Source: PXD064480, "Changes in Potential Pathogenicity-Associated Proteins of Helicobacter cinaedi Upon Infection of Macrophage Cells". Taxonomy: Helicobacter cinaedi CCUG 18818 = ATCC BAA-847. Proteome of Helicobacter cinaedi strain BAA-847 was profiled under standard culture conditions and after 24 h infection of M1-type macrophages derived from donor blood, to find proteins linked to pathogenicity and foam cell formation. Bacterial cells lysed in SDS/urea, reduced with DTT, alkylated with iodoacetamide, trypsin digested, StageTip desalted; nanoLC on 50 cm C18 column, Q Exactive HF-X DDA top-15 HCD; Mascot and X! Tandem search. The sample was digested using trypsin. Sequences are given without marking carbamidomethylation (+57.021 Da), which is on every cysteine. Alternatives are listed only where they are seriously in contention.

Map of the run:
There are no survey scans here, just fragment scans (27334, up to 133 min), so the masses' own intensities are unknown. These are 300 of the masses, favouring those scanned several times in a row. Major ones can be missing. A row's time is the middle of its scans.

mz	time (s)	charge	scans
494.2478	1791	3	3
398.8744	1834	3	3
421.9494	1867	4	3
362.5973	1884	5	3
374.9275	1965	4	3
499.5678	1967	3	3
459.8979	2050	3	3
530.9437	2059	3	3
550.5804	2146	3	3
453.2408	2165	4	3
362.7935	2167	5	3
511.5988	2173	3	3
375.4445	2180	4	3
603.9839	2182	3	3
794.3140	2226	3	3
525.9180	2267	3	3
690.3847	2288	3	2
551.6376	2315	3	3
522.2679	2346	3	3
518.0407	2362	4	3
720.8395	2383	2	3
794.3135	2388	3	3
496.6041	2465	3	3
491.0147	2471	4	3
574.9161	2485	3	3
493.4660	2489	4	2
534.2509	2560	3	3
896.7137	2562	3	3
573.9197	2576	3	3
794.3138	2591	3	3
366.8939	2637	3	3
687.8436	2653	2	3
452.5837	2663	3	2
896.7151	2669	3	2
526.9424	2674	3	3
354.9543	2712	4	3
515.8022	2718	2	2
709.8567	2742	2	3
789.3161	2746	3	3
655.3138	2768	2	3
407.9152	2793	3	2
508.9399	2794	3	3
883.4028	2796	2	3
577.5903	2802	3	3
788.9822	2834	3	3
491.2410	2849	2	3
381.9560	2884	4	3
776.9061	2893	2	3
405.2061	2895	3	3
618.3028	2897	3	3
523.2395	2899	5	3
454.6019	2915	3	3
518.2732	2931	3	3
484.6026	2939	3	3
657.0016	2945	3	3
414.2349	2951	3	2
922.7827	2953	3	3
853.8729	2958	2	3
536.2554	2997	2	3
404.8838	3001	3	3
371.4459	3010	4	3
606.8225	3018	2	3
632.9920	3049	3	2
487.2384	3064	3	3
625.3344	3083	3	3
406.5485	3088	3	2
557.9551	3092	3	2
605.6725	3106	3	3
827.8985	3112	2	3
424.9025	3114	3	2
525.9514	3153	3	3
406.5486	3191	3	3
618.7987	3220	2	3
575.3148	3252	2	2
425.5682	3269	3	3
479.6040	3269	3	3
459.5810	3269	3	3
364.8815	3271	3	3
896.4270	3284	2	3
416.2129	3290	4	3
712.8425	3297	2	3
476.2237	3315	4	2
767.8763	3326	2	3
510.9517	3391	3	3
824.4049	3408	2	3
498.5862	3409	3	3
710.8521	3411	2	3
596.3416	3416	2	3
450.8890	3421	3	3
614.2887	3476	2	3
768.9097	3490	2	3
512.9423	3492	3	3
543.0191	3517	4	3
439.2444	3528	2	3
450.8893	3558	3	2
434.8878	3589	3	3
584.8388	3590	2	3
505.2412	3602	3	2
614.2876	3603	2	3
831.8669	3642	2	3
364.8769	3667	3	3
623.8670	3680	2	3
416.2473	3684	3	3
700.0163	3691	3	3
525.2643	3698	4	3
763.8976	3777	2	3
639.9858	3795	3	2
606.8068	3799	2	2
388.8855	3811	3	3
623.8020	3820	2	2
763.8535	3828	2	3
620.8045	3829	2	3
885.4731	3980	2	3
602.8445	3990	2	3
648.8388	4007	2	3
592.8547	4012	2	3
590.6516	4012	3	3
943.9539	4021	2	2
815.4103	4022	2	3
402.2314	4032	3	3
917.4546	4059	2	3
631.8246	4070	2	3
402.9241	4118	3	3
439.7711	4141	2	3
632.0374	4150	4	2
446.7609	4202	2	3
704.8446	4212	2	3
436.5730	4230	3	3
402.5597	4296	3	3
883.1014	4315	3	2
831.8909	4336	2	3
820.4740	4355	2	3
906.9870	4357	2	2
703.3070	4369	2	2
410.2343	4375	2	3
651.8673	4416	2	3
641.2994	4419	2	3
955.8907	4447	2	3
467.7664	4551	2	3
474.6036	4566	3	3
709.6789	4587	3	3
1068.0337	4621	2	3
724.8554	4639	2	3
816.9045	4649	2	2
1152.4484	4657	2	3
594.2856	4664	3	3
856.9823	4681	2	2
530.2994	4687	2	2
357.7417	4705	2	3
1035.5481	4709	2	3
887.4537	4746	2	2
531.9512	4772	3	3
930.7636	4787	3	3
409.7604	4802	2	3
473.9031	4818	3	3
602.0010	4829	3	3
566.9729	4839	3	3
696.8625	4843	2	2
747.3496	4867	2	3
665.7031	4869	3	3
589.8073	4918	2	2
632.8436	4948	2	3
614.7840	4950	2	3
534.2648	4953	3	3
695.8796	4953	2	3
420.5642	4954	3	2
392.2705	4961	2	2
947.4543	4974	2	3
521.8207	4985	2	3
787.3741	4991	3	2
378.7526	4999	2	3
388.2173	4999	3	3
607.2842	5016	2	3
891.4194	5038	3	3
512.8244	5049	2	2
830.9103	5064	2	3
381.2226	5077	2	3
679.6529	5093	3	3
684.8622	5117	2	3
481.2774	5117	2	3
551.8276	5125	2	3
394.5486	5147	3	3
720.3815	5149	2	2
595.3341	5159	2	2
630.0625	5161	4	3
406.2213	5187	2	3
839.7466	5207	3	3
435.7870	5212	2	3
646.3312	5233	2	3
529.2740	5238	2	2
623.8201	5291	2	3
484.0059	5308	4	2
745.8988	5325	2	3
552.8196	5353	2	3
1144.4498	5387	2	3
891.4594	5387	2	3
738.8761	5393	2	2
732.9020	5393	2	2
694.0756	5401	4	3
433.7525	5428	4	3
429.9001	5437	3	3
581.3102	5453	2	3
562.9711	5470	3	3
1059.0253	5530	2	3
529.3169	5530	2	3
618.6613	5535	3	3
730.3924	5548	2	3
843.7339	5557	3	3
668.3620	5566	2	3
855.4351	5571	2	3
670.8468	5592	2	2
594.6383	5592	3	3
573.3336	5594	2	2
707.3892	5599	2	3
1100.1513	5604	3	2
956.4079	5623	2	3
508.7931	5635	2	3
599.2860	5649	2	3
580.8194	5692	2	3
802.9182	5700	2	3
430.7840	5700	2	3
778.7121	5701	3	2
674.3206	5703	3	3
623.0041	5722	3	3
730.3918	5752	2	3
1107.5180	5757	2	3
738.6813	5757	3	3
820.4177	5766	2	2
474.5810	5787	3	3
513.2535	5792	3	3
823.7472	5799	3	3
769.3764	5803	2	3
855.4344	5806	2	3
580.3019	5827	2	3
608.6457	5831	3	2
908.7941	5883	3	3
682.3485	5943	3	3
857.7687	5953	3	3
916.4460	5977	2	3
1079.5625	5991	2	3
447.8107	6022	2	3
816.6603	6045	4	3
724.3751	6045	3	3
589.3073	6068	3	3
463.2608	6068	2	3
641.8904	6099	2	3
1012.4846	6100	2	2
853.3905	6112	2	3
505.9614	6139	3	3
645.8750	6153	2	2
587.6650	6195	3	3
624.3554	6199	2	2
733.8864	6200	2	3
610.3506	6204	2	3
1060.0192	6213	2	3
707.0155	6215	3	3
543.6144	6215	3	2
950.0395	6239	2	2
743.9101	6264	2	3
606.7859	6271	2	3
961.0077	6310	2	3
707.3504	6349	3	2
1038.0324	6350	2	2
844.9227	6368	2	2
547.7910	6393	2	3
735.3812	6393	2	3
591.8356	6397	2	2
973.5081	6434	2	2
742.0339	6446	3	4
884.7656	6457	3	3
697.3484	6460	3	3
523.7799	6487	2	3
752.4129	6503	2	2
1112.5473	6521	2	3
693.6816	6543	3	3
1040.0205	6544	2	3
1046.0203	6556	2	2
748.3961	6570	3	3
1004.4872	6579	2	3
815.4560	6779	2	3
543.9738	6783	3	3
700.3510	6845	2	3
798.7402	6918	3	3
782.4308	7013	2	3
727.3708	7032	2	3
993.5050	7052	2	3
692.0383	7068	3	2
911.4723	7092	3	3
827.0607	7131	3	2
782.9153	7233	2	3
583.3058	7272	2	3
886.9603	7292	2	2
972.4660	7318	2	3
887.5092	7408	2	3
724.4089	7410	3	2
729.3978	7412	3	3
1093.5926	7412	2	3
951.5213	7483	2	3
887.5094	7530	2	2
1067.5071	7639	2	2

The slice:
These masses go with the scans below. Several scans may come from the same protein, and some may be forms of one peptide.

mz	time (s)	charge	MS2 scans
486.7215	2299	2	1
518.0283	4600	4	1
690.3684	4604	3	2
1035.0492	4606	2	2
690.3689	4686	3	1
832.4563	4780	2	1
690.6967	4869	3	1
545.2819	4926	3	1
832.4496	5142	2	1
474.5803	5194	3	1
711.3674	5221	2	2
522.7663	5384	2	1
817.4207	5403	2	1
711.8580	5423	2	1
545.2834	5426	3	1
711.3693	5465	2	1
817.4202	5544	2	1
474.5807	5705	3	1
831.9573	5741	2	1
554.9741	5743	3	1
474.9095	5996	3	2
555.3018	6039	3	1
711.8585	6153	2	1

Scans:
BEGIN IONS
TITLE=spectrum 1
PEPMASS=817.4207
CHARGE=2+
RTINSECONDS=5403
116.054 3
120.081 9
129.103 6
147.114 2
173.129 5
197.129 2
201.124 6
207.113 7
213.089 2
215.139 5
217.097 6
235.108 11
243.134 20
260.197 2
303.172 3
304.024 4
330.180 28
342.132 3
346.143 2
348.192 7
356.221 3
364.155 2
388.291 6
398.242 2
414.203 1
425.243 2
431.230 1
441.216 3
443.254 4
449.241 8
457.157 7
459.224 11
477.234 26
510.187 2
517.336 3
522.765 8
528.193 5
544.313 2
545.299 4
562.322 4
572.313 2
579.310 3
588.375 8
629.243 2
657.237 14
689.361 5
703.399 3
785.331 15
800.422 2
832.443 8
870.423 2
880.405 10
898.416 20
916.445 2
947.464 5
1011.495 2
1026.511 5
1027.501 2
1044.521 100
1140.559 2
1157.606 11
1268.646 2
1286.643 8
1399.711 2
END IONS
Assigned peaks: 147.114 y1; 260.197 y2; 388.291 y3; 517.336 y4; 588.375 y5; 703.399 y6; 832.443 y7; 947.464 y8; 1044.521 y9; 522.765 y9++; 1157.606 y10; 579.310 y10++; 1286.643 y11; 235.108 b2; 348.192 b3; 477.234 b4; 129.103 y1-H2O; 1026.511 y9-H2O; 1027.501 y9-NH3; 1268.646 y11-H2O; 217.097 b2-H2O; 330.180 b3-H2O; 459.224 b4-H2O; 572.313 b5-H2O; 207.113 a2; 449.241 a4; 173.129 internal SI-CO; 201.124 internal SI; 213.089 internal PD; 215.139 internal IE-CO; 243.134 internal IE; 342.132 internal PDE; 356.221 internal IEI; 457.157 internal PDED; 528.193 internal PDEDA; 657.237 internal PDEDAE; 120.081 imm. F
Call: FSIEIPDEDAEKIK (very strong, 99%)

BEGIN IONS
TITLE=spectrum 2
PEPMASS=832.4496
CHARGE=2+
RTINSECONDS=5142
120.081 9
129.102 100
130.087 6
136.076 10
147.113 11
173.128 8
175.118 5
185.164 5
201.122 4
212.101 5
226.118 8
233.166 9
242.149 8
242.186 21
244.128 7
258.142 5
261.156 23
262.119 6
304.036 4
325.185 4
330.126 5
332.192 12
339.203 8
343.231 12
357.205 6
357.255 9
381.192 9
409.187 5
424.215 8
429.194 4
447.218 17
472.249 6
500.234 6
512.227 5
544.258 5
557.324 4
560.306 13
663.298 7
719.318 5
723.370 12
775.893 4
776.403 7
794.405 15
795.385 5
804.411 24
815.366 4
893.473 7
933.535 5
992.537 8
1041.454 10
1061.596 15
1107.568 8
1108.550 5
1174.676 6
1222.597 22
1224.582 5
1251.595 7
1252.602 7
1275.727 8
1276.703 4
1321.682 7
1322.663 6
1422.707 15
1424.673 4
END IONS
Assigned peaks: 147.113 y1; 261.156 y2; 332.192 y3; 447.218 y4; 560.306 y5; 723.370 y6; 794.405 y7; 893.473 y8; 992.537 y9; 1107.568 y10; 1222.597 y11; 1321.682 y12; 1422.707 y13; 775.893 y14++; 242.186 b2; 343.231 b3; 557.324 b5; 129.102 y1-H2O; 130.087 y1-NH3; 244.128 y2-NH3; 776.403 y7-H2O; 330.126 internal VN(+0.98)D; 429.194 internal VN(+0.98)DV; 136.076 imm. Y
Call: IKTVN(+0.98)DVVAYIDANK (very strong, 99%)

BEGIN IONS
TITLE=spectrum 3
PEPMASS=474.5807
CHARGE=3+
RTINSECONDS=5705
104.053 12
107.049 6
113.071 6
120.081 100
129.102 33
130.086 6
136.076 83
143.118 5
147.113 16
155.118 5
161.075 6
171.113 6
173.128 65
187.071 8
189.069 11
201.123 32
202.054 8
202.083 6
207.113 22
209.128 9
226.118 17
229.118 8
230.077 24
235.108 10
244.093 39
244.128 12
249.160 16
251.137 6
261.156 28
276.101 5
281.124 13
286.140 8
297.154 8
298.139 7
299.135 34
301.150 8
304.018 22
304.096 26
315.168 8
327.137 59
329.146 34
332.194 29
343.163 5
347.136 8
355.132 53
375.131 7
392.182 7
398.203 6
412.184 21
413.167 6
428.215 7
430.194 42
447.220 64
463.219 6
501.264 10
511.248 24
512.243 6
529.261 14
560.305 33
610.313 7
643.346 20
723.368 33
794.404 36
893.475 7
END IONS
Compared with scan 2, the neutral mass is about 242.16 Da lighter. The peaks in common include that scan's y1, y2, y3, y4, y5, y6, y7 and y8. Shifted by that mass: that scan's b5 to 315.168 (b3 here).
Assigned peaks: 147.113 y1; 261.156 y2; 332.194 y3; 447.220 y4; 560.305 y5; 723.368 y6; 794.404 y7; 893.475 y8; 201.123 b2; 315.168 b3; 430.194 b4; 529.261 b5; 129.102 y1-H2O; 130.086 y1-NH3; 244.128 y2-NH3; 297.154 b3-H2O; 298.139 b3-NH3; 412.184 b4-H2O; 413.167 b4-NH3; 511.248 b5-H2O; 173.128 a2; 501.264 a5; 143.118 internal VA-CO; 171.113 internal VA; 187.071 internal DA; 202.083 internal ND-CO; 207.113 internal AY-CO; 229.118 internal ID; 230.077 internal ND; 235.108 internal AY; 329.146 internal VND; 392.182 internal YID; 428.215 internal VNDV; 463.219 internal AYID; 136.076 imm. Y
Call: TVNDVVAYIDANK (very strong, 99%)

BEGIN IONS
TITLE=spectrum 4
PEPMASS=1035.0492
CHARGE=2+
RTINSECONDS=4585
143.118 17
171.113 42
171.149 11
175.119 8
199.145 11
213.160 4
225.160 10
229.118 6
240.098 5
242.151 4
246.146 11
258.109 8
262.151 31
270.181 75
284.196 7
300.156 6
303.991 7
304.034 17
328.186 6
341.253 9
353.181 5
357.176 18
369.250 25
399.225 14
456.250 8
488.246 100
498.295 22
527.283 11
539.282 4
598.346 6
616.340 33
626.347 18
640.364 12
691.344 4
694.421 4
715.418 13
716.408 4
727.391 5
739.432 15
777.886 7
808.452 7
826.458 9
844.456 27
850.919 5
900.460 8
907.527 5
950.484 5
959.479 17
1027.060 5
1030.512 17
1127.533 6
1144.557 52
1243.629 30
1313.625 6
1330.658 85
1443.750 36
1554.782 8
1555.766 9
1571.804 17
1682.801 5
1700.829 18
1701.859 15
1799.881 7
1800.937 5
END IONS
Assigned peaks: 175.119 y1; 262.151 y2; 488.246 y4; 616.340 y5; 715.418 y6; 844.456 y7; 959.479 y8; 1030.512 y9; 1144.557 y10; 1243.629 y11; 1330.658 y12; 1443.750 y13; 1571.804 y14; 1700.829 y15; 850.919 y15++; 900.460 y16++; 171.113 b2; 270.181 b3; 369.250 b4; 498.295 b5; 626.347 b6; 739.432 b7; 826.458 b8; 1127.533 y10-NH3; 1313.625 y12-NH3; 1554.782 y14-NH3; 777.886 y14-NH3++; 808.452 b8-H2O; 907.527 b9-H2O; 143.118 a2; 341.253 a4; 171.149 internal VV-CO; 199.145 internal VV; 229.118 internal VE; 240.098 internal EQ-H2O; 242.151 internal QL; 258.109 internal EQ; 328.186 internal VVE; 357.176 internal VEQ
Call: AVVVEQLSVNADEVKPESR (very strong, 99%)

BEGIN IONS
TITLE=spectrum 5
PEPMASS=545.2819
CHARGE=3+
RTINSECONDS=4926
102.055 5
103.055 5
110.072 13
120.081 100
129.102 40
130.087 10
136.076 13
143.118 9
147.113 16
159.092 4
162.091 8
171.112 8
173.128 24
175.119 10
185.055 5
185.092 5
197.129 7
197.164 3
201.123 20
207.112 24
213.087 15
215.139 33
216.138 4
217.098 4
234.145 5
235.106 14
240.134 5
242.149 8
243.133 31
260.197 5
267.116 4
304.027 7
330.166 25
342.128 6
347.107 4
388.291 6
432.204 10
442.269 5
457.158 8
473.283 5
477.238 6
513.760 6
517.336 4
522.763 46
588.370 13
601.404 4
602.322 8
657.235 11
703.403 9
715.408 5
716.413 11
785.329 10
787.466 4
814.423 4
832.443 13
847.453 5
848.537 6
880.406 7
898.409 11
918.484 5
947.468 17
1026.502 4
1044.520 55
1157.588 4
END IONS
Same neutral mass as scan 1, in a different charge state, but 8 min earlier. Recurring here: scan 1's y4, y5, y6, y7, y8, y9, y9++ and y10.
Assigned peaks: 147.113 y1; 260.197 y2; 388.291 y3; 517.336 y4; 588.370 y5; 703.403 y6; 832.443 y7; 947.468 y8; 1044.520 y9; 522.763 y9++; 1157.588 y10; 235.106 b2; 477.238 b4; 129.102 y1-H2O; 130.087 y1-NH3; 814.423 y7-H2O; 1026.502 y9-H2O; 513.760 y9-H2O++; 217.098 b2-H2O; 207.112 a2; 173.128 internal SI-CO; 185.092 internal PD-CO; 201.123 internal SI; 213.087 internal PD; 215.139 internal IE-CO; 243.133 internal IE; 330.166 internal SIE; 342.128 internal PDE; 442.269 internal AEKI; 457.158 internal PDED; 657.235 internal PDEDAE; 102.055 imm. E; 120.081 imm. F
Call: FSIEIPDEDAEKIK (very strong, 99%)

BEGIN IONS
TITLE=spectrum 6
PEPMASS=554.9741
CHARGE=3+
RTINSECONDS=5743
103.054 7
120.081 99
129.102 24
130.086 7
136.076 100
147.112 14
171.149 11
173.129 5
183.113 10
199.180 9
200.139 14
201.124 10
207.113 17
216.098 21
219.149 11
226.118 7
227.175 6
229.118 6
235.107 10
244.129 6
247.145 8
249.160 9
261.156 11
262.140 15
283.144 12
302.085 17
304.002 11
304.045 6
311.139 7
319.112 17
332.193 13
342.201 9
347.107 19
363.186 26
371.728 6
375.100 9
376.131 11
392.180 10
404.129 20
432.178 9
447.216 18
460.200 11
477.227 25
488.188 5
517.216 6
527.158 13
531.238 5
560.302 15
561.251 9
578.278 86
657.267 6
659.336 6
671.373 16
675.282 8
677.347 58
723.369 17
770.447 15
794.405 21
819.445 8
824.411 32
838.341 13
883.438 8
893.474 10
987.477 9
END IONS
Relative to scan 2, the neutral mass is about 0.98 Da lighter. Shared peaks include that scan's y1, y2, y3, y4, y5, y6, y7 and y8.
Assigned peaks: 147.112 y1; 261.156 y2; 332.193 y3; 447.216 y4; 560.302 y5; 723.369 y6; 794.405 y7; 893.474 y8; 671.373 b6; 770.447 b7; 129.102 y1-H2O; 130.086 y1-NH3; 244.129 y2-NH3; 392.180 internal YID; 136.076 imm. Y
Call: IKTVNDVVAYIDANK (very strong, 99%)

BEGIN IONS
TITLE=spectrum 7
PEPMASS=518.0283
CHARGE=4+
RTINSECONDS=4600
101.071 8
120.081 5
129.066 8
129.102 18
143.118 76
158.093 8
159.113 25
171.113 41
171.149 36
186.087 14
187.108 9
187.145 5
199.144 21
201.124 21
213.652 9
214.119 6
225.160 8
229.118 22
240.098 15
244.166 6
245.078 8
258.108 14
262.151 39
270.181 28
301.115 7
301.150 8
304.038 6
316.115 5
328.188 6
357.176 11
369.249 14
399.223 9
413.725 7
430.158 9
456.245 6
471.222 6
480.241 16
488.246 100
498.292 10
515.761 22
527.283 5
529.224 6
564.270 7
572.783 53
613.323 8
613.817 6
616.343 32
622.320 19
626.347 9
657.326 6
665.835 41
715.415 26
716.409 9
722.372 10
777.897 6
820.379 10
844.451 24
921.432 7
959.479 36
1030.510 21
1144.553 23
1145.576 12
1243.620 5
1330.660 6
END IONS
The same neutral mass as scan 4, in a different charge state and at about the same time. Recurring here: scan 4's y5, y6, y7, y8, y9, y10, y11 and y12.
Assigned peaks: 262.151 y2; 488.246 y4; 616.343 y5; 715.415 y6; 844.451 y7; 959.479 y8; 480.241 y8++; 1030.510 y9; 515.761 y9++; 1144.553 y10; 572.783 y10++; 1243.620 y11; 622.320 y11++; 1330.660 y12; 665.835 y12++; 722.372 y13++; 171.113 b2; 270.181 b3; 369.249 b4; 498.292 b5; 626.347 b6; 158.093 y1-NH3; 471.222 y4-NH3; 413.725 y7-H2O++; 564.270 y10-NH3++; 657.326 y12-NH3++; 777.897 y14-NH3++; 143.118 a2; 159.113 internal SV-CO; 171.149 internal VV-CO; 186.087 internal NA; 187.108 internal SV; 199.144 internal VV; 201.124 internal LS; 214.119 internal VN; 229.118 internal VE; 240.098 internal EQ-H2O; 245.078 internal DE; 258.108 internal EQ; 301.115 internal NAD; 301.150 internal SVN; 316.115 internal ADE; 328.188 internal VVE; 357.176 internal VEQ; 430.158 internal NADE; 456.245 internal VVEQ; 101.071 imm. Q
Call: AVVVEQLSVNADEVKPESR (very strong, 99%)

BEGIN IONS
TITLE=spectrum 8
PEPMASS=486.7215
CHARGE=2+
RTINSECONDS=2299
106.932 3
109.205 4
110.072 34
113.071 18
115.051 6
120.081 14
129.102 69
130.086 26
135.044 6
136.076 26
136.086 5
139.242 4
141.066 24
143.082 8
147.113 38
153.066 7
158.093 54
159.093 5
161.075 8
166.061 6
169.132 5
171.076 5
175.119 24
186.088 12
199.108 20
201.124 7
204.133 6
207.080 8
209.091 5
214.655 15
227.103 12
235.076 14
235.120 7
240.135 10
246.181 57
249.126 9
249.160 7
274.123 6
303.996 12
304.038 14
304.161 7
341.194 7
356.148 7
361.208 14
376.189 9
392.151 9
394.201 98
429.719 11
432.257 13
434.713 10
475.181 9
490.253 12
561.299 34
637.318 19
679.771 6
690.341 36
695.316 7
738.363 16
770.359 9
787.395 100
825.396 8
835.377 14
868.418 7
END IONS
Assigned peaks: 147.113 y1; 246.181 y2; 361.208 y3; 490.253 y4; 637.318 y5; 738.363 y6; 825.396 y7; 235.076 b2; 129.102 y1-H2O; 130.086 y1-NH3; 171.076 b2-CH4SO; 207.080 a2; 120.081 imm. F
Call: M(+15.99)STFEDVK (very strong, 99%)

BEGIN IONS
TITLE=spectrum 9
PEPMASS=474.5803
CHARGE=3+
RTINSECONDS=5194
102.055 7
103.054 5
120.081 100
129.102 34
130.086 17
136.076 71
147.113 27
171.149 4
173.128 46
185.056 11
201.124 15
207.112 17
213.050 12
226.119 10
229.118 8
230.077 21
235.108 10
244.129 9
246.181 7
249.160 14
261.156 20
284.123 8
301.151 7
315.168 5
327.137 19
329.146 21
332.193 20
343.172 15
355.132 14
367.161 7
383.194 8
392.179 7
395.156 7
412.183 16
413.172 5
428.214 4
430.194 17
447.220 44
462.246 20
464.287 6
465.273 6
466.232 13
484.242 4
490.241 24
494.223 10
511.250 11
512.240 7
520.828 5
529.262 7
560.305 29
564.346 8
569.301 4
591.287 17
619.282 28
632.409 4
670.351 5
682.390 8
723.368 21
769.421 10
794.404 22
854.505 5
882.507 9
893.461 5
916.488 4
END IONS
The same precursor as scan 3, but 9 min earlier. The peaks in common include that scan's b5, y1, y2, y3, y4, y5, y6 and y7.
Assigned peaks: 147.113 y1; 261.156 y2; 332.193 y3; 447.220 y4; 560.305 y5; 723.368 y6; 794.404 y7; 201.124 b2; 315.168 b3; 430.194 b4; 529.262 b5; 129.102 y1-H2O; 130.086 y1-NH3; 244.129 y2-NH3; 412.183 b4-H2O; 413.172 b4-NH3; 511.250 b5-H2O; 512.240 b5-NH3; 173.128 a2; 207.112 internal AY-CO; 229.118 internal ID; 230.077 internal ND; 235.108 internal AY; 329.146 internal VND; 392.179 internal YID; 428.214 internal VNDV; 136.076 imm. Y
Call: TVNDVVAYIDANK (very strong, 99%)

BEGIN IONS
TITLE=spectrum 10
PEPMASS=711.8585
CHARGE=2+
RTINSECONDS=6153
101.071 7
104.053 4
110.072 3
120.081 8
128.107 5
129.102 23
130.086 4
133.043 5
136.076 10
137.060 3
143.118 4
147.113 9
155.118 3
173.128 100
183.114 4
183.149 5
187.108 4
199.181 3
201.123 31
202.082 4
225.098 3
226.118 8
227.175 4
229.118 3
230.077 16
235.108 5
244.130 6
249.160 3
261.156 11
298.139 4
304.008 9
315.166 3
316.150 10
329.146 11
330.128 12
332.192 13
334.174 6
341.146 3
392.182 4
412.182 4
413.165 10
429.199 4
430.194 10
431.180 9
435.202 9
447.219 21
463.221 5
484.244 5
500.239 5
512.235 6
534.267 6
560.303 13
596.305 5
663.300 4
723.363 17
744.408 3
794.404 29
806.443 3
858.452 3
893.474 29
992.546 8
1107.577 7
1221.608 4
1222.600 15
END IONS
Against scan 3, the neutral mass is about 0.98 Da heavier. The peaks in common include scan 3's y1, y2, y3, y4, y5, y6, y7 and y8. Moved by the same mass: scan 3's b3 to 316.150, b4 to 431.180.
Assigned peaks: 147.113 y1; 261.156 y2; 332.192 y3; 447.219 y4; 560.303 y5; 723.363 y6; 794.404 y7; 893.474 y8; 992.546 y9; 1107.577 y10; 1222.600 y11; 201.123 b2; 316.150 b3; 431.180 b4; 129.102 y1-H2O; 130.086 y1-NH3; 244.130 y2-NH3; 315.166 y3-NH3; 430.194 y4-NH3; 183.114 b2-H2O; 298.139 b3-H2O; 413.165 b4-H2O; 512.235 b5-H2O; 173.128 a2; 229.118 internal ID; 235.108 internal AY; 330.128 internal VN(+0.98)D; 334.174 internal VAY; 392.182 internal YID; 429.199 internal VN(+0.98)DV; 463.221 internal AYID; 136.076 imm. Y
Call: TVN(+0.98)DVVAYIDANK (very strong, 99%)

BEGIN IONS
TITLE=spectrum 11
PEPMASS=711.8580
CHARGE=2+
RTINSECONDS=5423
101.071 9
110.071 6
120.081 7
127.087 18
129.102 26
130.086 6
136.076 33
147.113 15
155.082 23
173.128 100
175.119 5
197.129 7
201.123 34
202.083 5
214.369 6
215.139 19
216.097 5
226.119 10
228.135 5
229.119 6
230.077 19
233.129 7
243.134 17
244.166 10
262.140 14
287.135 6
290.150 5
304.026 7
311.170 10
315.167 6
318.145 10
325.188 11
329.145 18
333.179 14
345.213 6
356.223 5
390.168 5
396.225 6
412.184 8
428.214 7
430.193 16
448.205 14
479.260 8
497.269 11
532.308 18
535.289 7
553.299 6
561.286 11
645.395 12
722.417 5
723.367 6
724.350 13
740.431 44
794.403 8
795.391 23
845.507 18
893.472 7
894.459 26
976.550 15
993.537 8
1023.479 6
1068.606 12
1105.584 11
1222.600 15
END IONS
Same precursor as scan 10, but 12 min earlier. A modification may sit on another residue here, which would move the fragments between the two sites. The peaks in common include that scan's b2, y1 and y11.
Assigned peaks: 147.113 y1; 262.140 y2; 333.179 y3; 448.205 y4; 561.286 y5; 724.350 y6; 795.391 y7; 894.459 y8; 993.537 y9; 497.269 y9++; 1222.600 y11; 201.123 b2; 315.167 b3; 430.193 b4; 129.102 y1-H2O; 130.086 y1-NH3; 412.184 b4-H2O; 173.128 a2; 202.083 internal ND-CO; 229.119 internal ID; 230.077 internal ND; 329.145 internal VND; 428.214 internal VNDV; 136.076 imm. Y
Call: TVNDVVAYIDAN(+0.98)K (very strong, 99%)

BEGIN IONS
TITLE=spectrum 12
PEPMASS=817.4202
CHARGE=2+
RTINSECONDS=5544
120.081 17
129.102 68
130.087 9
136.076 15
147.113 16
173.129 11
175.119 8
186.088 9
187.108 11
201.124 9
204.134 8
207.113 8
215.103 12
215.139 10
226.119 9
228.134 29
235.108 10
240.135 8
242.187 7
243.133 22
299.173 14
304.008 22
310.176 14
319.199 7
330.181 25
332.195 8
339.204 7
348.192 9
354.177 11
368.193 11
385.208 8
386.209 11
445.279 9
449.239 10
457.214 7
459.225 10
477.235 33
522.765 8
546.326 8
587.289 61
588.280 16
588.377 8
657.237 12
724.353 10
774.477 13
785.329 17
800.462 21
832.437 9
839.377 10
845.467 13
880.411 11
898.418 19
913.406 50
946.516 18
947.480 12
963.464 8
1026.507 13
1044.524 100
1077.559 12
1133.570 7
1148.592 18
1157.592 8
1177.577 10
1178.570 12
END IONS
Same precursor as scan 1, but 2 min later. Recurring here: scan 1's b3, b4, y1, y5, y7, y8, y9 and y9++.
Assigned peaks: 147.113 y1; 588.377 y5; 832.437 y7; 947.480 y8; 1044.524 y9; 522.765 y9++; 235.108 b2; 348.192 b3; 477.235 b4; 129.102 y1-H2O; 130.087 y1-NH3; 242.187 y2-H2O; 1026.507 y9-H2O; 330.181 b3-H2O; 459.225 b4-H2O; 207.113 a2; 449.239 a4; 657.237 internal PDEDAE; 120.081 imm. F
Call: FSIEIPDEDAEKIK (very strong, 99%)
Likely also present: INASVAMTGELTLQGK [z=2] - 204.134 y2; 228.134 b2; 299.173 b3; 332.195 y3; 445.279 y4; 546.326 y5; 1077.559 y10

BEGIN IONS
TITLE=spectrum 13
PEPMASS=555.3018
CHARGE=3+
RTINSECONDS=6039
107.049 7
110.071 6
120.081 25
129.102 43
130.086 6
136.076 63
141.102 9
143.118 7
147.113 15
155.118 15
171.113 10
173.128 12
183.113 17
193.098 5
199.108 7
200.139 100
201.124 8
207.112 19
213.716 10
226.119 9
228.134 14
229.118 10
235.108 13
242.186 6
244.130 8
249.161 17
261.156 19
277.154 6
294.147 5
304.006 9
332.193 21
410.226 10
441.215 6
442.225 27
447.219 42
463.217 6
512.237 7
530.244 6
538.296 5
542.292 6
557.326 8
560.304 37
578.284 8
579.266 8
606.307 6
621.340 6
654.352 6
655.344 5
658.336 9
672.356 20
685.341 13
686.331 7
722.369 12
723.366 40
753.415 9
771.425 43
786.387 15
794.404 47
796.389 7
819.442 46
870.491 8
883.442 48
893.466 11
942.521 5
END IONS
Same neutral mass as scan 2, in a different charge state, but 15 min later. The peaks in common include that scan's y1, y2, y3, y4, y5, y6, y7 and y8.
Assigned peaks: 147.113 y1; 261.156 y2; 332.193 y3; 447.219 y4; 560.304 y5; 723.366 y6; 794.404 y7; 893.466 y8; 242.186 b2; 557.326 b5; 672.356 b6; 771.425 b7; 870.491 b8; 129.102 y1-H2O; 130.086 y1-NH3; 244.130 y2-NH3; 542.292 y5-H2O; 753.415 b7-H2O; 658.336 b12-NH3++; 463.217 internal AYID; 136.076 imm. Y
Call: IKTVN(+0.98)DVVAYIDANK (strong, 95%)

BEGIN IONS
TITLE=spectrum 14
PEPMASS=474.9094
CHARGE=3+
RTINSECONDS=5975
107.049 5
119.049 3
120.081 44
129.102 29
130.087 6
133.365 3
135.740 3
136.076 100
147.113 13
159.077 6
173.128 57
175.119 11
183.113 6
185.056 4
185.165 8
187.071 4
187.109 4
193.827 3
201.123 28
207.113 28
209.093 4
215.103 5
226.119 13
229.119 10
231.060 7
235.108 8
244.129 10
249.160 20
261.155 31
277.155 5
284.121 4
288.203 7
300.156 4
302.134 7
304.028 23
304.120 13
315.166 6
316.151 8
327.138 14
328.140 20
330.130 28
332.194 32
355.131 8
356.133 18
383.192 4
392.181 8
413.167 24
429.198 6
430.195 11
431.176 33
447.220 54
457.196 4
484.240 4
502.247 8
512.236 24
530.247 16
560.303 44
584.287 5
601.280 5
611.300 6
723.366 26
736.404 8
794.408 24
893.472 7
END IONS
Same neutral mass as scan 10, in a different charge state, but 3 min earlier. Shared peaks include that scan's y1, y2, y3, y4, y5, y6, y7 and y8.
Assigned peaks: 147.113 y1; 261.155 y2; 332.194 y3; 447.220 y4; 560.303 y5; 723.366 y6; 794.408 y7; 893.472 y8; 201.123 b2; 316.151 b3; 431.176 b4; 530.247 b5; 129.102 y1-H2O; 130.087 y1-NH3; 244.129 y2-NH3; 315.166 y3-NH3; 430.195 y4-NH3; 183.113 b2-H2O; 413.167 b4-H2O; 512.236 b5-H2O; 611.300 b6-H2O; 173.128 a2; 502.247 a5; 159.077 internal DA-CO; 187.071 internal DA; 187.109 internal VN(+0.98)-CO; 207.113 internal AY-CO; 215.103 internal VN(+0.98); 229.119 internal ID; 231.060 internal N(+0.98)D; 235.108 internal AY; 249.160 internal YI-CO; 277.155 internal YI; 300.156 internal IDA; 330.130 internal VN(+0.98)D; 392.181 internal YID; 429.198 internal VN(+0.98)DV; 136.076 imm. Y
Call: TVN(+0.98)DVVAYIDANK (very strong, 98%)

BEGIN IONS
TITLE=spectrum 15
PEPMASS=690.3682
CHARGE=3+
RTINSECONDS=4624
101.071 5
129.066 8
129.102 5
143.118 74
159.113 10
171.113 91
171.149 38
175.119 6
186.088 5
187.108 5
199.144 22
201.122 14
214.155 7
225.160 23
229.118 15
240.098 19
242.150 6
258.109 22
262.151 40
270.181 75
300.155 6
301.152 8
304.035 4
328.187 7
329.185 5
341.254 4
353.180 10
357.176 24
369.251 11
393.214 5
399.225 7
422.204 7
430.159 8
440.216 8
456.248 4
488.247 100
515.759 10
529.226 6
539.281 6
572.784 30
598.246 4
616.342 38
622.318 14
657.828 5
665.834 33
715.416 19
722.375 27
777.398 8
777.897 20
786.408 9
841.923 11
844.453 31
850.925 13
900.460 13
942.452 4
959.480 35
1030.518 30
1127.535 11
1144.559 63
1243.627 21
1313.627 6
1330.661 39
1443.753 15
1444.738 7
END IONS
Same neutral mass as scan 4, in a different charge state. The peaks in common include scan 4's y8, y9, y10, y11, y12, y13, y15++ and y16++.
Assigned peaks: 175.119 y1; 262.151 y2; 488.247 y4; 616.342 y5; 715.416 y6; 844.453 y7; 959.480 y8; 1030.518 y9; 515.759 y9++; 1144.559 y10; 572.784 y10++; 1243.627 y11; 622.318 y11++; 1330.661 y12; 665.834 y12++; 1443.753 y13; 722.375 y13++; 786.408 y14++; 850.925 y15++; 900.460 y16++; 171.113 b2; 270.181 b3; 369.251 b4; 942.452 y8-NH3; 1127.535 y10-NH3; 1313.627 y12-NH3; 777.398 y14-H2O++; 777.897 y14-NH3++; 841.923 y15-H2O++; 143.118 a2; 341.254 a4; 159.113 internal SV-CO; 171.149 internal VV-CO; 186.088 internal NA; 187.108 internal SV; 199.144 internal VV; 201.122 internal LS; 214.155 internal QL-CO; 229.118 internal VE; 240.098 internal EQ-H2O; 242.150 internal QL; 258.109 internal EQ; 301.152 internal SVN; 328.187 internal VVE; 329.185 internal QLS; 357.176 internal VEQ; 430.159 internal NADE; 456.248 internal VVEQ; 101.071 imm. Q
Call: AVVVEQLSVNADEVKPESR (very strong, 99%)

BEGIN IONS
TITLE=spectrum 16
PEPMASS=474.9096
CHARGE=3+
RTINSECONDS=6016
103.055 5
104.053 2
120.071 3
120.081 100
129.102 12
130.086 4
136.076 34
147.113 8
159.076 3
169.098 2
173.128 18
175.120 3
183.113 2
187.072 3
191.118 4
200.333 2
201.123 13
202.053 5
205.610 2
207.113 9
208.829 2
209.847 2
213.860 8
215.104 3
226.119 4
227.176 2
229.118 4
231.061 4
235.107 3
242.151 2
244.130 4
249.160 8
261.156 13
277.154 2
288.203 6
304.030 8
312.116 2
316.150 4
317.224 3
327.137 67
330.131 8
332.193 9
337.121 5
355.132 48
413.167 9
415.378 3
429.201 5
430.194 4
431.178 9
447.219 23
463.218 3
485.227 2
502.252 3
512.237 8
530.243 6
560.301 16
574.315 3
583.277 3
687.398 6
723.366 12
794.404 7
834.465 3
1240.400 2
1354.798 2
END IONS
The same precursor as scan 14. Shared peaks include scan 14's b5, y1, y2, y3, y4, y5, y6 and y7.
Assigned peaks: 147.113 y1; 261.156 y2; 332.193 y3; 447.219 y4; 560.301 y5; 723.366 y6; 794.404 y7; 201.123 b2; 316.150 b3; 431.178 b4; 530.243 b5; 129.102 y1-H2O; 130.086 y1-NH3; 244.130 y2-NH3; 430.194 y4-NH3; 183.113 b2-H2O; 413.167 b4-H2O; 512.237 b5-H2O; 173.128 a2; 502.252 a5; 330.131 internal VN(+0.98)D; 429.201 internal VN(+0.98)DV; 463.218 internal AYID; 136.076 imm. Y
Call: TVN(+0.98)DVVAYIDANK (very strong, 99%)

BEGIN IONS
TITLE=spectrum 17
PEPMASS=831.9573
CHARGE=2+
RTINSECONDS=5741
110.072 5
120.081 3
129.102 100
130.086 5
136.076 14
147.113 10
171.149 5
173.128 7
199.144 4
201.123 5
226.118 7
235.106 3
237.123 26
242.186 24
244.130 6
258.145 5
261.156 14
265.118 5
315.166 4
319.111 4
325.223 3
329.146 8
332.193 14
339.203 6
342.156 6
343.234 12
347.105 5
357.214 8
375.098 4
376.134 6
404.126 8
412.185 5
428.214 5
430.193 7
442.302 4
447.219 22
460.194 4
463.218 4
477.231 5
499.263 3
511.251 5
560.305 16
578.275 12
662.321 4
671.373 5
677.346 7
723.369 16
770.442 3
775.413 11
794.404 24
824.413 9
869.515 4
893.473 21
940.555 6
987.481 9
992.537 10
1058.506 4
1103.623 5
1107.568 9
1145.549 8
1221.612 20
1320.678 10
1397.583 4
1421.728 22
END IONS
The same neutral mass as scan 6, in a different charge state and at about the same time. Recurring here: that scan's y1, y2, y3, y4, y5, y6, y7 and y8.
Assigned peaks: 147.113 y1; 261.156 y2; 332.193 y3; 447.219 y4; 560.305 y5; 723.369 y6; 794.404 y7; 893.473 y8; 992.537 y9; 1107.568 y10; 1221.612 y11; 1320.678 y12; 1421.728 y13; 775.413 y14++; 242.186 b2; 343.234 b3; 442.302 b4; 671.373 b6; 770.442 b7; 869.515 b8; 940.555 b9; 129.102 y1-H2O; 130.086 y1-NH3; 244.130 y2-NH3; 315.166 y3-NH3; 430.193 y4-NH3; 325.223 b3-H2O; 171.149 internal VV-CO; 173.128 internal TV-CO; 199.144 internal VV; 201.123 internal TV; 235.106 internal AY; 329.146 internal VND; 428.214 internal VNDV; 463.218 internal AYID; 136.076 imm. Y
Call: IKTVNDVVAYIDANK (very strong, 99%)

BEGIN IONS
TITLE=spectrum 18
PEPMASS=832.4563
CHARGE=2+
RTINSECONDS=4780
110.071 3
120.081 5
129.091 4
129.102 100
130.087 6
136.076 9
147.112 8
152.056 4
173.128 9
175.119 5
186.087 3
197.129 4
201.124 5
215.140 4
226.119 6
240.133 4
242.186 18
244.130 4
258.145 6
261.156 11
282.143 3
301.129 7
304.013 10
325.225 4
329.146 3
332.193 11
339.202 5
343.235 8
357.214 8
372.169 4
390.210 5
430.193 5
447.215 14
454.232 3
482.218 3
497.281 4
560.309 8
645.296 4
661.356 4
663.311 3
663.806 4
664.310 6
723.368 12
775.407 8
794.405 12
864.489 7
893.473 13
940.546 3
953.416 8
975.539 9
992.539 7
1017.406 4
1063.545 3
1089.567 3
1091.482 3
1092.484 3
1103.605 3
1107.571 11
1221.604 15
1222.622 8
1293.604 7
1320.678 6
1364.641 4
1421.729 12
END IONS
Assigned peaks: 147.112 y1; 261.156 y2; 332.193 y3; 447.215 y4; 560.309 y5; 723.368 y6; 794.405 y7; 893.473 y8; 992.539 y9; 1107.571 y10; 1221.604 y11; 1320.678 y12; 1421.729 y13; 775.407 y14++; 242.186 b2; 343.235 b3; 940.546 b9; 1103.605 b10; 129.102 y1-H2O; 130.087 y1-NH3; 244.130 y2-NH3; 430.193 y4-NH3; 1089.567 y10-H2O; 325.225 b3-H2O; 173.128 internal TV-CO; 186.087 internal AN; 201.124 internal TV; 329.146 internal VND; 136.076 imm. Y
Call: IKTVNDVVAYIDANK as its M+1 isotope (very strong, 99%)

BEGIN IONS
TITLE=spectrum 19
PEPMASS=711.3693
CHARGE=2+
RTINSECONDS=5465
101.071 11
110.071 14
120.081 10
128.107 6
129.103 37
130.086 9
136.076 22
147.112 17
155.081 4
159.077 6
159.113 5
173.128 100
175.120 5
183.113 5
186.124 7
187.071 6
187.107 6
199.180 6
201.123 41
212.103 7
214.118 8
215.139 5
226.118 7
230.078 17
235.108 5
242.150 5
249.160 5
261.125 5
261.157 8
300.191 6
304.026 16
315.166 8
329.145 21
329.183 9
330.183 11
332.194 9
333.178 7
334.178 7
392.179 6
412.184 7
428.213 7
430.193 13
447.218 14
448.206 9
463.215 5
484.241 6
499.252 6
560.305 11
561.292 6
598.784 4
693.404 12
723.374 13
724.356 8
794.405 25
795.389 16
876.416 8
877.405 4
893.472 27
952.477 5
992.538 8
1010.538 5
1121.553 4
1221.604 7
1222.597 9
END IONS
Same neutral mass as scan 3, in a different charge state, but 4 min earlier. Shared peaks include scan 3's y1, y2, y3, y4, y5, y6, y7 and y8.
Assigned peaks: 147.112 y1; 261.157 y2; 332.194 y3; 447.218 y4; 560.305 y5; 723.374 y6; 794.405 y7; 893.472 y8; 992.538 y9; 1221.604 y11; 201.123 b2; 315.166 b3; 430.193 b4; 129.103 y1-H2O; 130.086 y1-NH3; 183.113 b2-H2O; 412.184 b4-H2O; 173.128 a2; 159.077 internal DA-CO; 186.124 internal VN-CO; 187.071 internal DA; 214.118 internal VN; 230.078 internal ND; 235.108 internal AY; 329.145 internal VND; 334.178 internal VAY; 392.179 internal YID; 428.213 internal VNDV; 463.215 internal AYID; 136.076 imm. Y; 1222.597 y11 M+1
Call: TVNDVVAYIDANK (very strong, 99%)

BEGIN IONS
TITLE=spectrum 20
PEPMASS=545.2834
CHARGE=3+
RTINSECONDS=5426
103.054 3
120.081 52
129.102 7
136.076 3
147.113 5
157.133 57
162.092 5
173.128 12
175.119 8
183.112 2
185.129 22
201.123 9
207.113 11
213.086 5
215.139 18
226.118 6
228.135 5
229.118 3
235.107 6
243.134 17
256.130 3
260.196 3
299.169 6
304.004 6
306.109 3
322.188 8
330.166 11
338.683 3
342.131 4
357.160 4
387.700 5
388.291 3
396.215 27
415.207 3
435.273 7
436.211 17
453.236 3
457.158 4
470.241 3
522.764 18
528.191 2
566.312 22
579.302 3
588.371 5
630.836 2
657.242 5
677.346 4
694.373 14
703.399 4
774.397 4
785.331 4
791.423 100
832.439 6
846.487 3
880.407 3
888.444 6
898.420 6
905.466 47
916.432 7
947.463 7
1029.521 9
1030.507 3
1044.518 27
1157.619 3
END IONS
The same neutral mass as scan 1, at another charge and at about the same time. The peaks in common include scan 1's y3, y5, y6, y7, y8, y9, y9++ and y10++.
Assigned peaks: 147.113 y1; 260.196 y2; 388.291 y3; 588.371 y5; 703.399 y6; 832.439 y7; 947.463 y8; 1044.518 y9; 522.764 y9++; 579.302 y10++; 235.107 b2; 129.102 y1-H2O; 207.113 a2; 330.166 internal SIE; 342.131 internal PDE; 457.158 internal PDED; 528.191 internal PDEDA; 120.081 imm. F
Call: FSIEIPDEDAEKIK (very strong, 99%)

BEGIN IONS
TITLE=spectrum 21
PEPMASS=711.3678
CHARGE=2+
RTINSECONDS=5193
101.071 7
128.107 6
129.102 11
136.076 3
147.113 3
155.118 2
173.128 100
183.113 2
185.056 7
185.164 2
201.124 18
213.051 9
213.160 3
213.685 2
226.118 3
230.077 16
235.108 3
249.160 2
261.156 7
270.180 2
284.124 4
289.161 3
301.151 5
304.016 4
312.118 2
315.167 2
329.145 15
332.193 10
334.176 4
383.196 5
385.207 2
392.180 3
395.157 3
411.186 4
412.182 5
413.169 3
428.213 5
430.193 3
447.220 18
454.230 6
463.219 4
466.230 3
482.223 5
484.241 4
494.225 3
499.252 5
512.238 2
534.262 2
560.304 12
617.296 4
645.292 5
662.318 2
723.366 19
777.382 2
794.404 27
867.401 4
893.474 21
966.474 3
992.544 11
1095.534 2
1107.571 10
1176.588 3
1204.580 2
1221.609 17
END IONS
The same neutral mass as scan 3, in a different charge state, but 9 min earlier. Shared peaks include that scan's y1, y2, y3, y4, y5, y6, y7 and y8.
Assigned peaks: 147.113 y1; 261.156 y2; 332.193 y3; 447.220 y4; 560.304 y5; 723.366 y6; 794.404 y7; 893.474 y8; 992.544 y9; 1107.571 y10; 1221.609 y11; 201.124 b2; 315.167 b3; 430.193 b4; 129.102 y1-H2O; 777.382 y7-NH3; 1204.580 y11-NH3; 183.113 b2-H2O; 412.182 b4-H2O; 413.169 b4-NH3; 512.238 b5-NH3; 173.128 a2; 230.077 internal ND; 235.108 internal AY; 270.180 internal VVA; 329.145 internal VND; 334.176 internal VAY; 385.207 internal DVVA; 392.180 internal YID; 428.213 internal VNDV; 463.219 internal AYID; 136.076 imm. Y
Call: TVNDVVAYIDANK (very strong, 99%)

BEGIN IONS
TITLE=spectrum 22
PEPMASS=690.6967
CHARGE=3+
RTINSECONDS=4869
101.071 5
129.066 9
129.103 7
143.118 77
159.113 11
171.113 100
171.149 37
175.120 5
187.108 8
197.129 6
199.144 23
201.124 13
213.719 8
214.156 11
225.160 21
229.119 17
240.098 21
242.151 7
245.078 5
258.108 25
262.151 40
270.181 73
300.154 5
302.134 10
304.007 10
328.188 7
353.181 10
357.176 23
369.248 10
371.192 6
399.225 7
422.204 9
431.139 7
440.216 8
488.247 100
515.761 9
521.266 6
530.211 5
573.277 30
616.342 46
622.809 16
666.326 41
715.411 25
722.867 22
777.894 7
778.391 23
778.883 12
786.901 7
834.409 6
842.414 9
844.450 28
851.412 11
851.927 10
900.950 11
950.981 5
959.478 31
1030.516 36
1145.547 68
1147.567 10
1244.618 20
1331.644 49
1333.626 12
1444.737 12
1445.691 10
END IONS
Compared with scan 7, this peptide measures about 0.98 Da heavier. The peaks in common include scan 7's y2, y4, y5, y6, y7, y8, y9 and y9++. Moved by the same mass, divided by the ion's charge: that scan's y10 to 1145.547, y10++ to 573.277, y11 to 1244.618, y11++ to 622.809, y12 to 1331.644.
Assigned peaks: 175.120 y1; 262.151 y2; 488.247 y4; 616.342 y5; 715.411 y6; 844.450 y7; 959.478 y8; 1030.516 y9; 515.761 y9++; 1145.547 y10; 573.277 y10++; 1244.618 y11; 622.809 y11++; 1331.644 y12; 666.326 y12++; 1444.737 y13; 722.867 y13++; 786.901 y14++; 851.412 y15++; 900.950 y16++; 171.113 b2; 270.181 b3; 369.248 b4; 777.894 y14-H2O++; 778.391 y14-NH3++; 842.414 y15-H2O++; 143.118 a2; 159.113 internal SV-CO; 171.149 internal VV-CO; 187.108 internal SV; 199.144 internal VV; 201.124 internal LS; 214.156 internal QL-CO; 229.119 internal VE; 240.098 internal EQ-H2O; 242.151 internal QL; 245.078 internal DE; 258.108 internal EQ; 302.134 internal SVN(+0.98); 328.188 internal VVE; 353.181 internal EQL-H2O; 357.176 internal VEQ; 371.192 internal EQL; 431.139 internal N(+0.98)ADE; 101.071 imm. Q
Call: AVVVEQLSVN(+0.98)ADEVKPESR (very strong, 99%)

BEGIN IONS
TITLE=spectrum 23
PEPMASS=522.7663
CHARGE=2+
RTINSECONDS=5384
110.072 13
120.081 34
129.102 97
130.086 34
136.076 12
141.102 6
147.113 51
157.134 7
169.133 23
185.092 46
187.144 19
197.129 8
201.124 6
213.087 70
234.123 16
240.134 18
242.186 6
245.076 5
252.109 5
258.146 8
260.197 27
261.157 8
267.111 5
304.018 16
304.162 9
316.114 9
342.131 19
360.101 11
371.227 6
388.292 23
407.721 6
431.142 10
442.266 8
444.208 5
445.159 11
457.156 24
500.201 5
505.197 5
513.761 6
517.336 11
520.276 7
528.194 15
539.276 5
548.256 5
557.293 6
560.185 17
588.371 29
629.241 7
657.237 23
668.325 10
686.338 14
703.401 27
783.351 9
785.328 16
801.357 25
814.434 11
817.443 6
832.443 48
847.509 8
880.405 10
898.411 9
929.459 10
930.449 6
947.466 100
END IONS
Against scan 5, this peptide measures about 589.31 Da lighter. The peaks in common include that scan's y1, y2, y3, y4, y5, y6, y7 and y8.
Assigned peaks: 147.113 y1; 260.197 y2; 388.292 y3; 517.336 y4; 588.371 y5; 703.401 y6; 832.443 y7; 947.466 y8; 213.087 b2; 342.131 b3; 457.156 b4; 528.194 b5; 657.237 b6; 785.328 b7; 898.411 b8; 129.102 y1-H2O; 130.086 y1-NH3; 242.186 y2-H2O; 814.434 y7-H2O; 407.721 y7-H2O++; 929.459 y8-H2O; 930.449 y8-NH3; 880.405 b8-H2O; 185.092 a2; 500.201 a5; 629.241 a6; 513.761 precursor-H2O++; 240.134 internal EK-H2O; 245.076 internal DE; 258.146 internal EK; 316.114 internal EDA; 371.227 internal EKI; 431.142 internal DEDA; 442.266 internal AEKI; 444.208 internal DAEK; 445.159 internal EDAE
Call: PDEDAEKIK (very strong, 99%)

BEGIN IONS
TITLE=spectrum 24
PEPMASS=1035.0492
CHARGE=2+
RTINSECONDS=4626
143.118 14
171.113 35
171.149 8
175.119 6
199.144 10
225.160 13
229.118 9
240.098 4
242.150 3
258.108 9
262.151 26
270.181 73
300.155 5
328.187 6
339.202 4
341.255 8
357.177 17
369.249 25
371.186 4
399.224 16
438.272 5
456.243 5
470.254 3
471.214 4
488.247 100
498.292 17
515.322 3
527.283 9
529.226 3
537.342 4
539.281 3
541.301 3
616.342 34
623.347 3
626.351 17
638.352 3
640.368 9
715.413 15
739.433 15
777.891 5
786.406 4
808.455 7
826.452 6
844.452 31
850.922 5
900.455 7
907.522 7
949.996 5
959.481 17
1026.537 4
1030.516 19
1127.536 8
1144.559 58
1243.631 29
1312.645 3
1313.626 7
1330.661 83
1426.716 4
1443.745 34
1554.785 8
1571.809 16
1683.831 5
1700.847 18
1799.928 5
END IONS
The same precursor as scan 4. Shared peaks include that scan's y10, y11, y12, y13, y14, y15, y15++ and y16++.
Assigned peaks: 175.119 y1; 262.151 y2; 488.247 y4; 616.342 y5; 715.413 y6; 844.452 y7; 959.481 y8; 1030.516 y9; 1144.559 y10; 1243.631 y11; 1330.661 y12; 1443.745 y13; 1571.809 y14; 786.406 y14++; 1700.847 y15; 850.922 y15++; 1799.928 y16; 900.455 y16++; 949.996 y17++; 171.113 b2; 270.181 b3; 369.249 b4; 498.292 b5; 626.351 b6; 739.433 b7; 1127.536 y10-NH3; 1312.645 y12-H2O; 1313.626 y12-NH3; 1426.716 y13-NH3; 1554.785 y14-NH3; 777.891 y14-NH3++; 1683.831 y15-NH3; 808.455 b8-H2O; 907.522 b9-H2O; 143.118 a2; 341.255 a4; 1026.537 precursor-NH3++; 171.149 internal VV-CO; 199.144 internal VV; 229.118 internal VE; 240.098 internal EQ-H2O; 242.150 internal QL; 258.108 internal EQ; 328.187 internal VVE; 357.177 internal VEQ; 456.243 internal VVEQ
Call: AVVVEQLSVNADEVKPESR (very strong, 99%)

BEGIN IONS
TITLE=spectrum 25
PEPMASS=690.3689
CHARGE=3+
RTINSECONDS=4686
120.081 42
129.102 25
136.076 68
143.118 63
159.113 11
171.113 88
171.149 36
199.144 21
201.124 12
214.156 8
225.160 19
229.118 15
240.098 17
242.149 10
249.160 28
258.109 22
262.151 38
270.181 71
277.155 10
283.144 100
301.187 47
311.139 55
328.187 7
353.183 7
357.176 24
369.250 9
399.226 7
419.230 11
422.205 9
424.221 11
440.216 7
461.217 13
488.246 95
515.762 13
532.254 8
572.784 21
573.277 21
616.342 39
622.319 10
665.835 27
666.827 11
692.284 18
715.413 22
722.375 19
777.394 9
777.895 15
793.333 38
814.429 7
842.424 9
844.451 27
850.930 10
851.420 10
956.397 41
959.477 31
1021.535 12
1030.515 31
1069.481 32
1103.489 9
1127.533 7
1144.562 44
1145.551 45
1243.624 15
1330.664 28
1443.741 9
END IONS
Same neutral mass as scan 7, at another charge. Shared peaks include scan 7's y9++, y10, y10++, y11, y11++, y12, y12++ and y13++.
Assigned peaks: 262.151 y2; 488.246 y4; 616.342 y5; 715.413 y6; 844.451 y7; 959.477 y8; 1030.515 y9; 515.762 y9++; 1144.562 y10; 572.784 y10++; 1243.624 y11; 622.319 y11++; 1330.664 y12; 665.835 y12++; 1443.741 y13; 722.375 y13++; 850.930 y15++; 171.113 b2; 270.181 b3; 369.250 b4; 1127.533 y10-NH3; 777.394 y14-H2O++; 777.895 y14-NH3++; 143.118 a2; 171.149 internal VV-CO; 199.144 internal VV; 201.124 internal LS; 214.156 internal QL-CO; 229.118 internal VE; 240.098 internal EQ-H2O; 242.149 internal QL; 258.109 internal EQ; 328.187 internal VVE; 357.176 internal VEQ
Call: AVVVEQLSVNADEVKPESR (very strong, 99%)

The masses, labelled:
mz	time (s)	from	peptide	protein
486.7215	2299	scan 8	M(+15.99)STFEDVK	acpP
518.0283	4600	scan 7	AVVVEQLSVNADEVKPESR	acpP
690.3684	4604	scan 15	AVVVEQLSVNADEVKPESR	acpP
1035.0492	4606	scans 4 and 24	AVVVEQLSVNADEVKPESR	acpP
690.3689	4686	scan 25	AVVVEQLSVNADEVKPESR	acpP
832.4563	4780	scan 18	IKTVNDVVAYIDANK as its M+1 isotope	acpP
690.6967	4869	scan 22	AVVVEQLSVN(+0.98)ADEVKPESR	acpP
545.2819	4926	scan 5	FSIEIPDEDAEKIK	acpP
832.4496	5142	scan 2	IKTVN(+0.98)DVVAYIDANK	acpP
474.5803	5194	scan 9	TVNDVVAYIDANK	acpP
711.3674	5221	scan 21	TVNDVVAYIDANK	acpP
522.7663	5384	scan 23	PDEDAEKIK	acpP
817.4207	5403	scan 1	FSIEIPDEDAEKIK	acpP
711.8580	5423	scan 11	TVNDVVAYIDAN(+0.98)K	acpP
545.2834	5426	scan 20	FSIEIPDEDAEKIK	acpP
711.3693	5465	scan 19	TVNDVVAYIDANK	acpP
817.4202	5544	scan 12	FSIEIPDEDAEKIK	acpP
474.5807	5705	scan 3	TVNDVVAYIDANK	acpP
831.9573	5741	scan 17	IKTVNDVVAYIDANK	acpP
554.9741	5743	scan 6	IKTVNDVVAYIDANK	acpP
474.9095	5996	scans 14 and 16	TVN(+0.98)DVVAYIDANK	acpP
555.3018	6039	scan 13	IKTVN(+0.98)DVVAYIDANK	acpP
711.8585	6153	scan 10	TVN(+0.98)DVVAYIDANK	acpP

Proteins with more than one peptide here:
- Scans 1, 2, 3, 4, 5, 6, 7, 8, 9, 10, 11, 12, 13, 14, 15, 16, 17, 18, 19, 20, 21, 22, 23, 24 and 25: 6 peptides of Acyl carrier protein (acpP, A0ABN0BBZ6). These scans cover residues 1-27 and 50-76 of its 76 residues.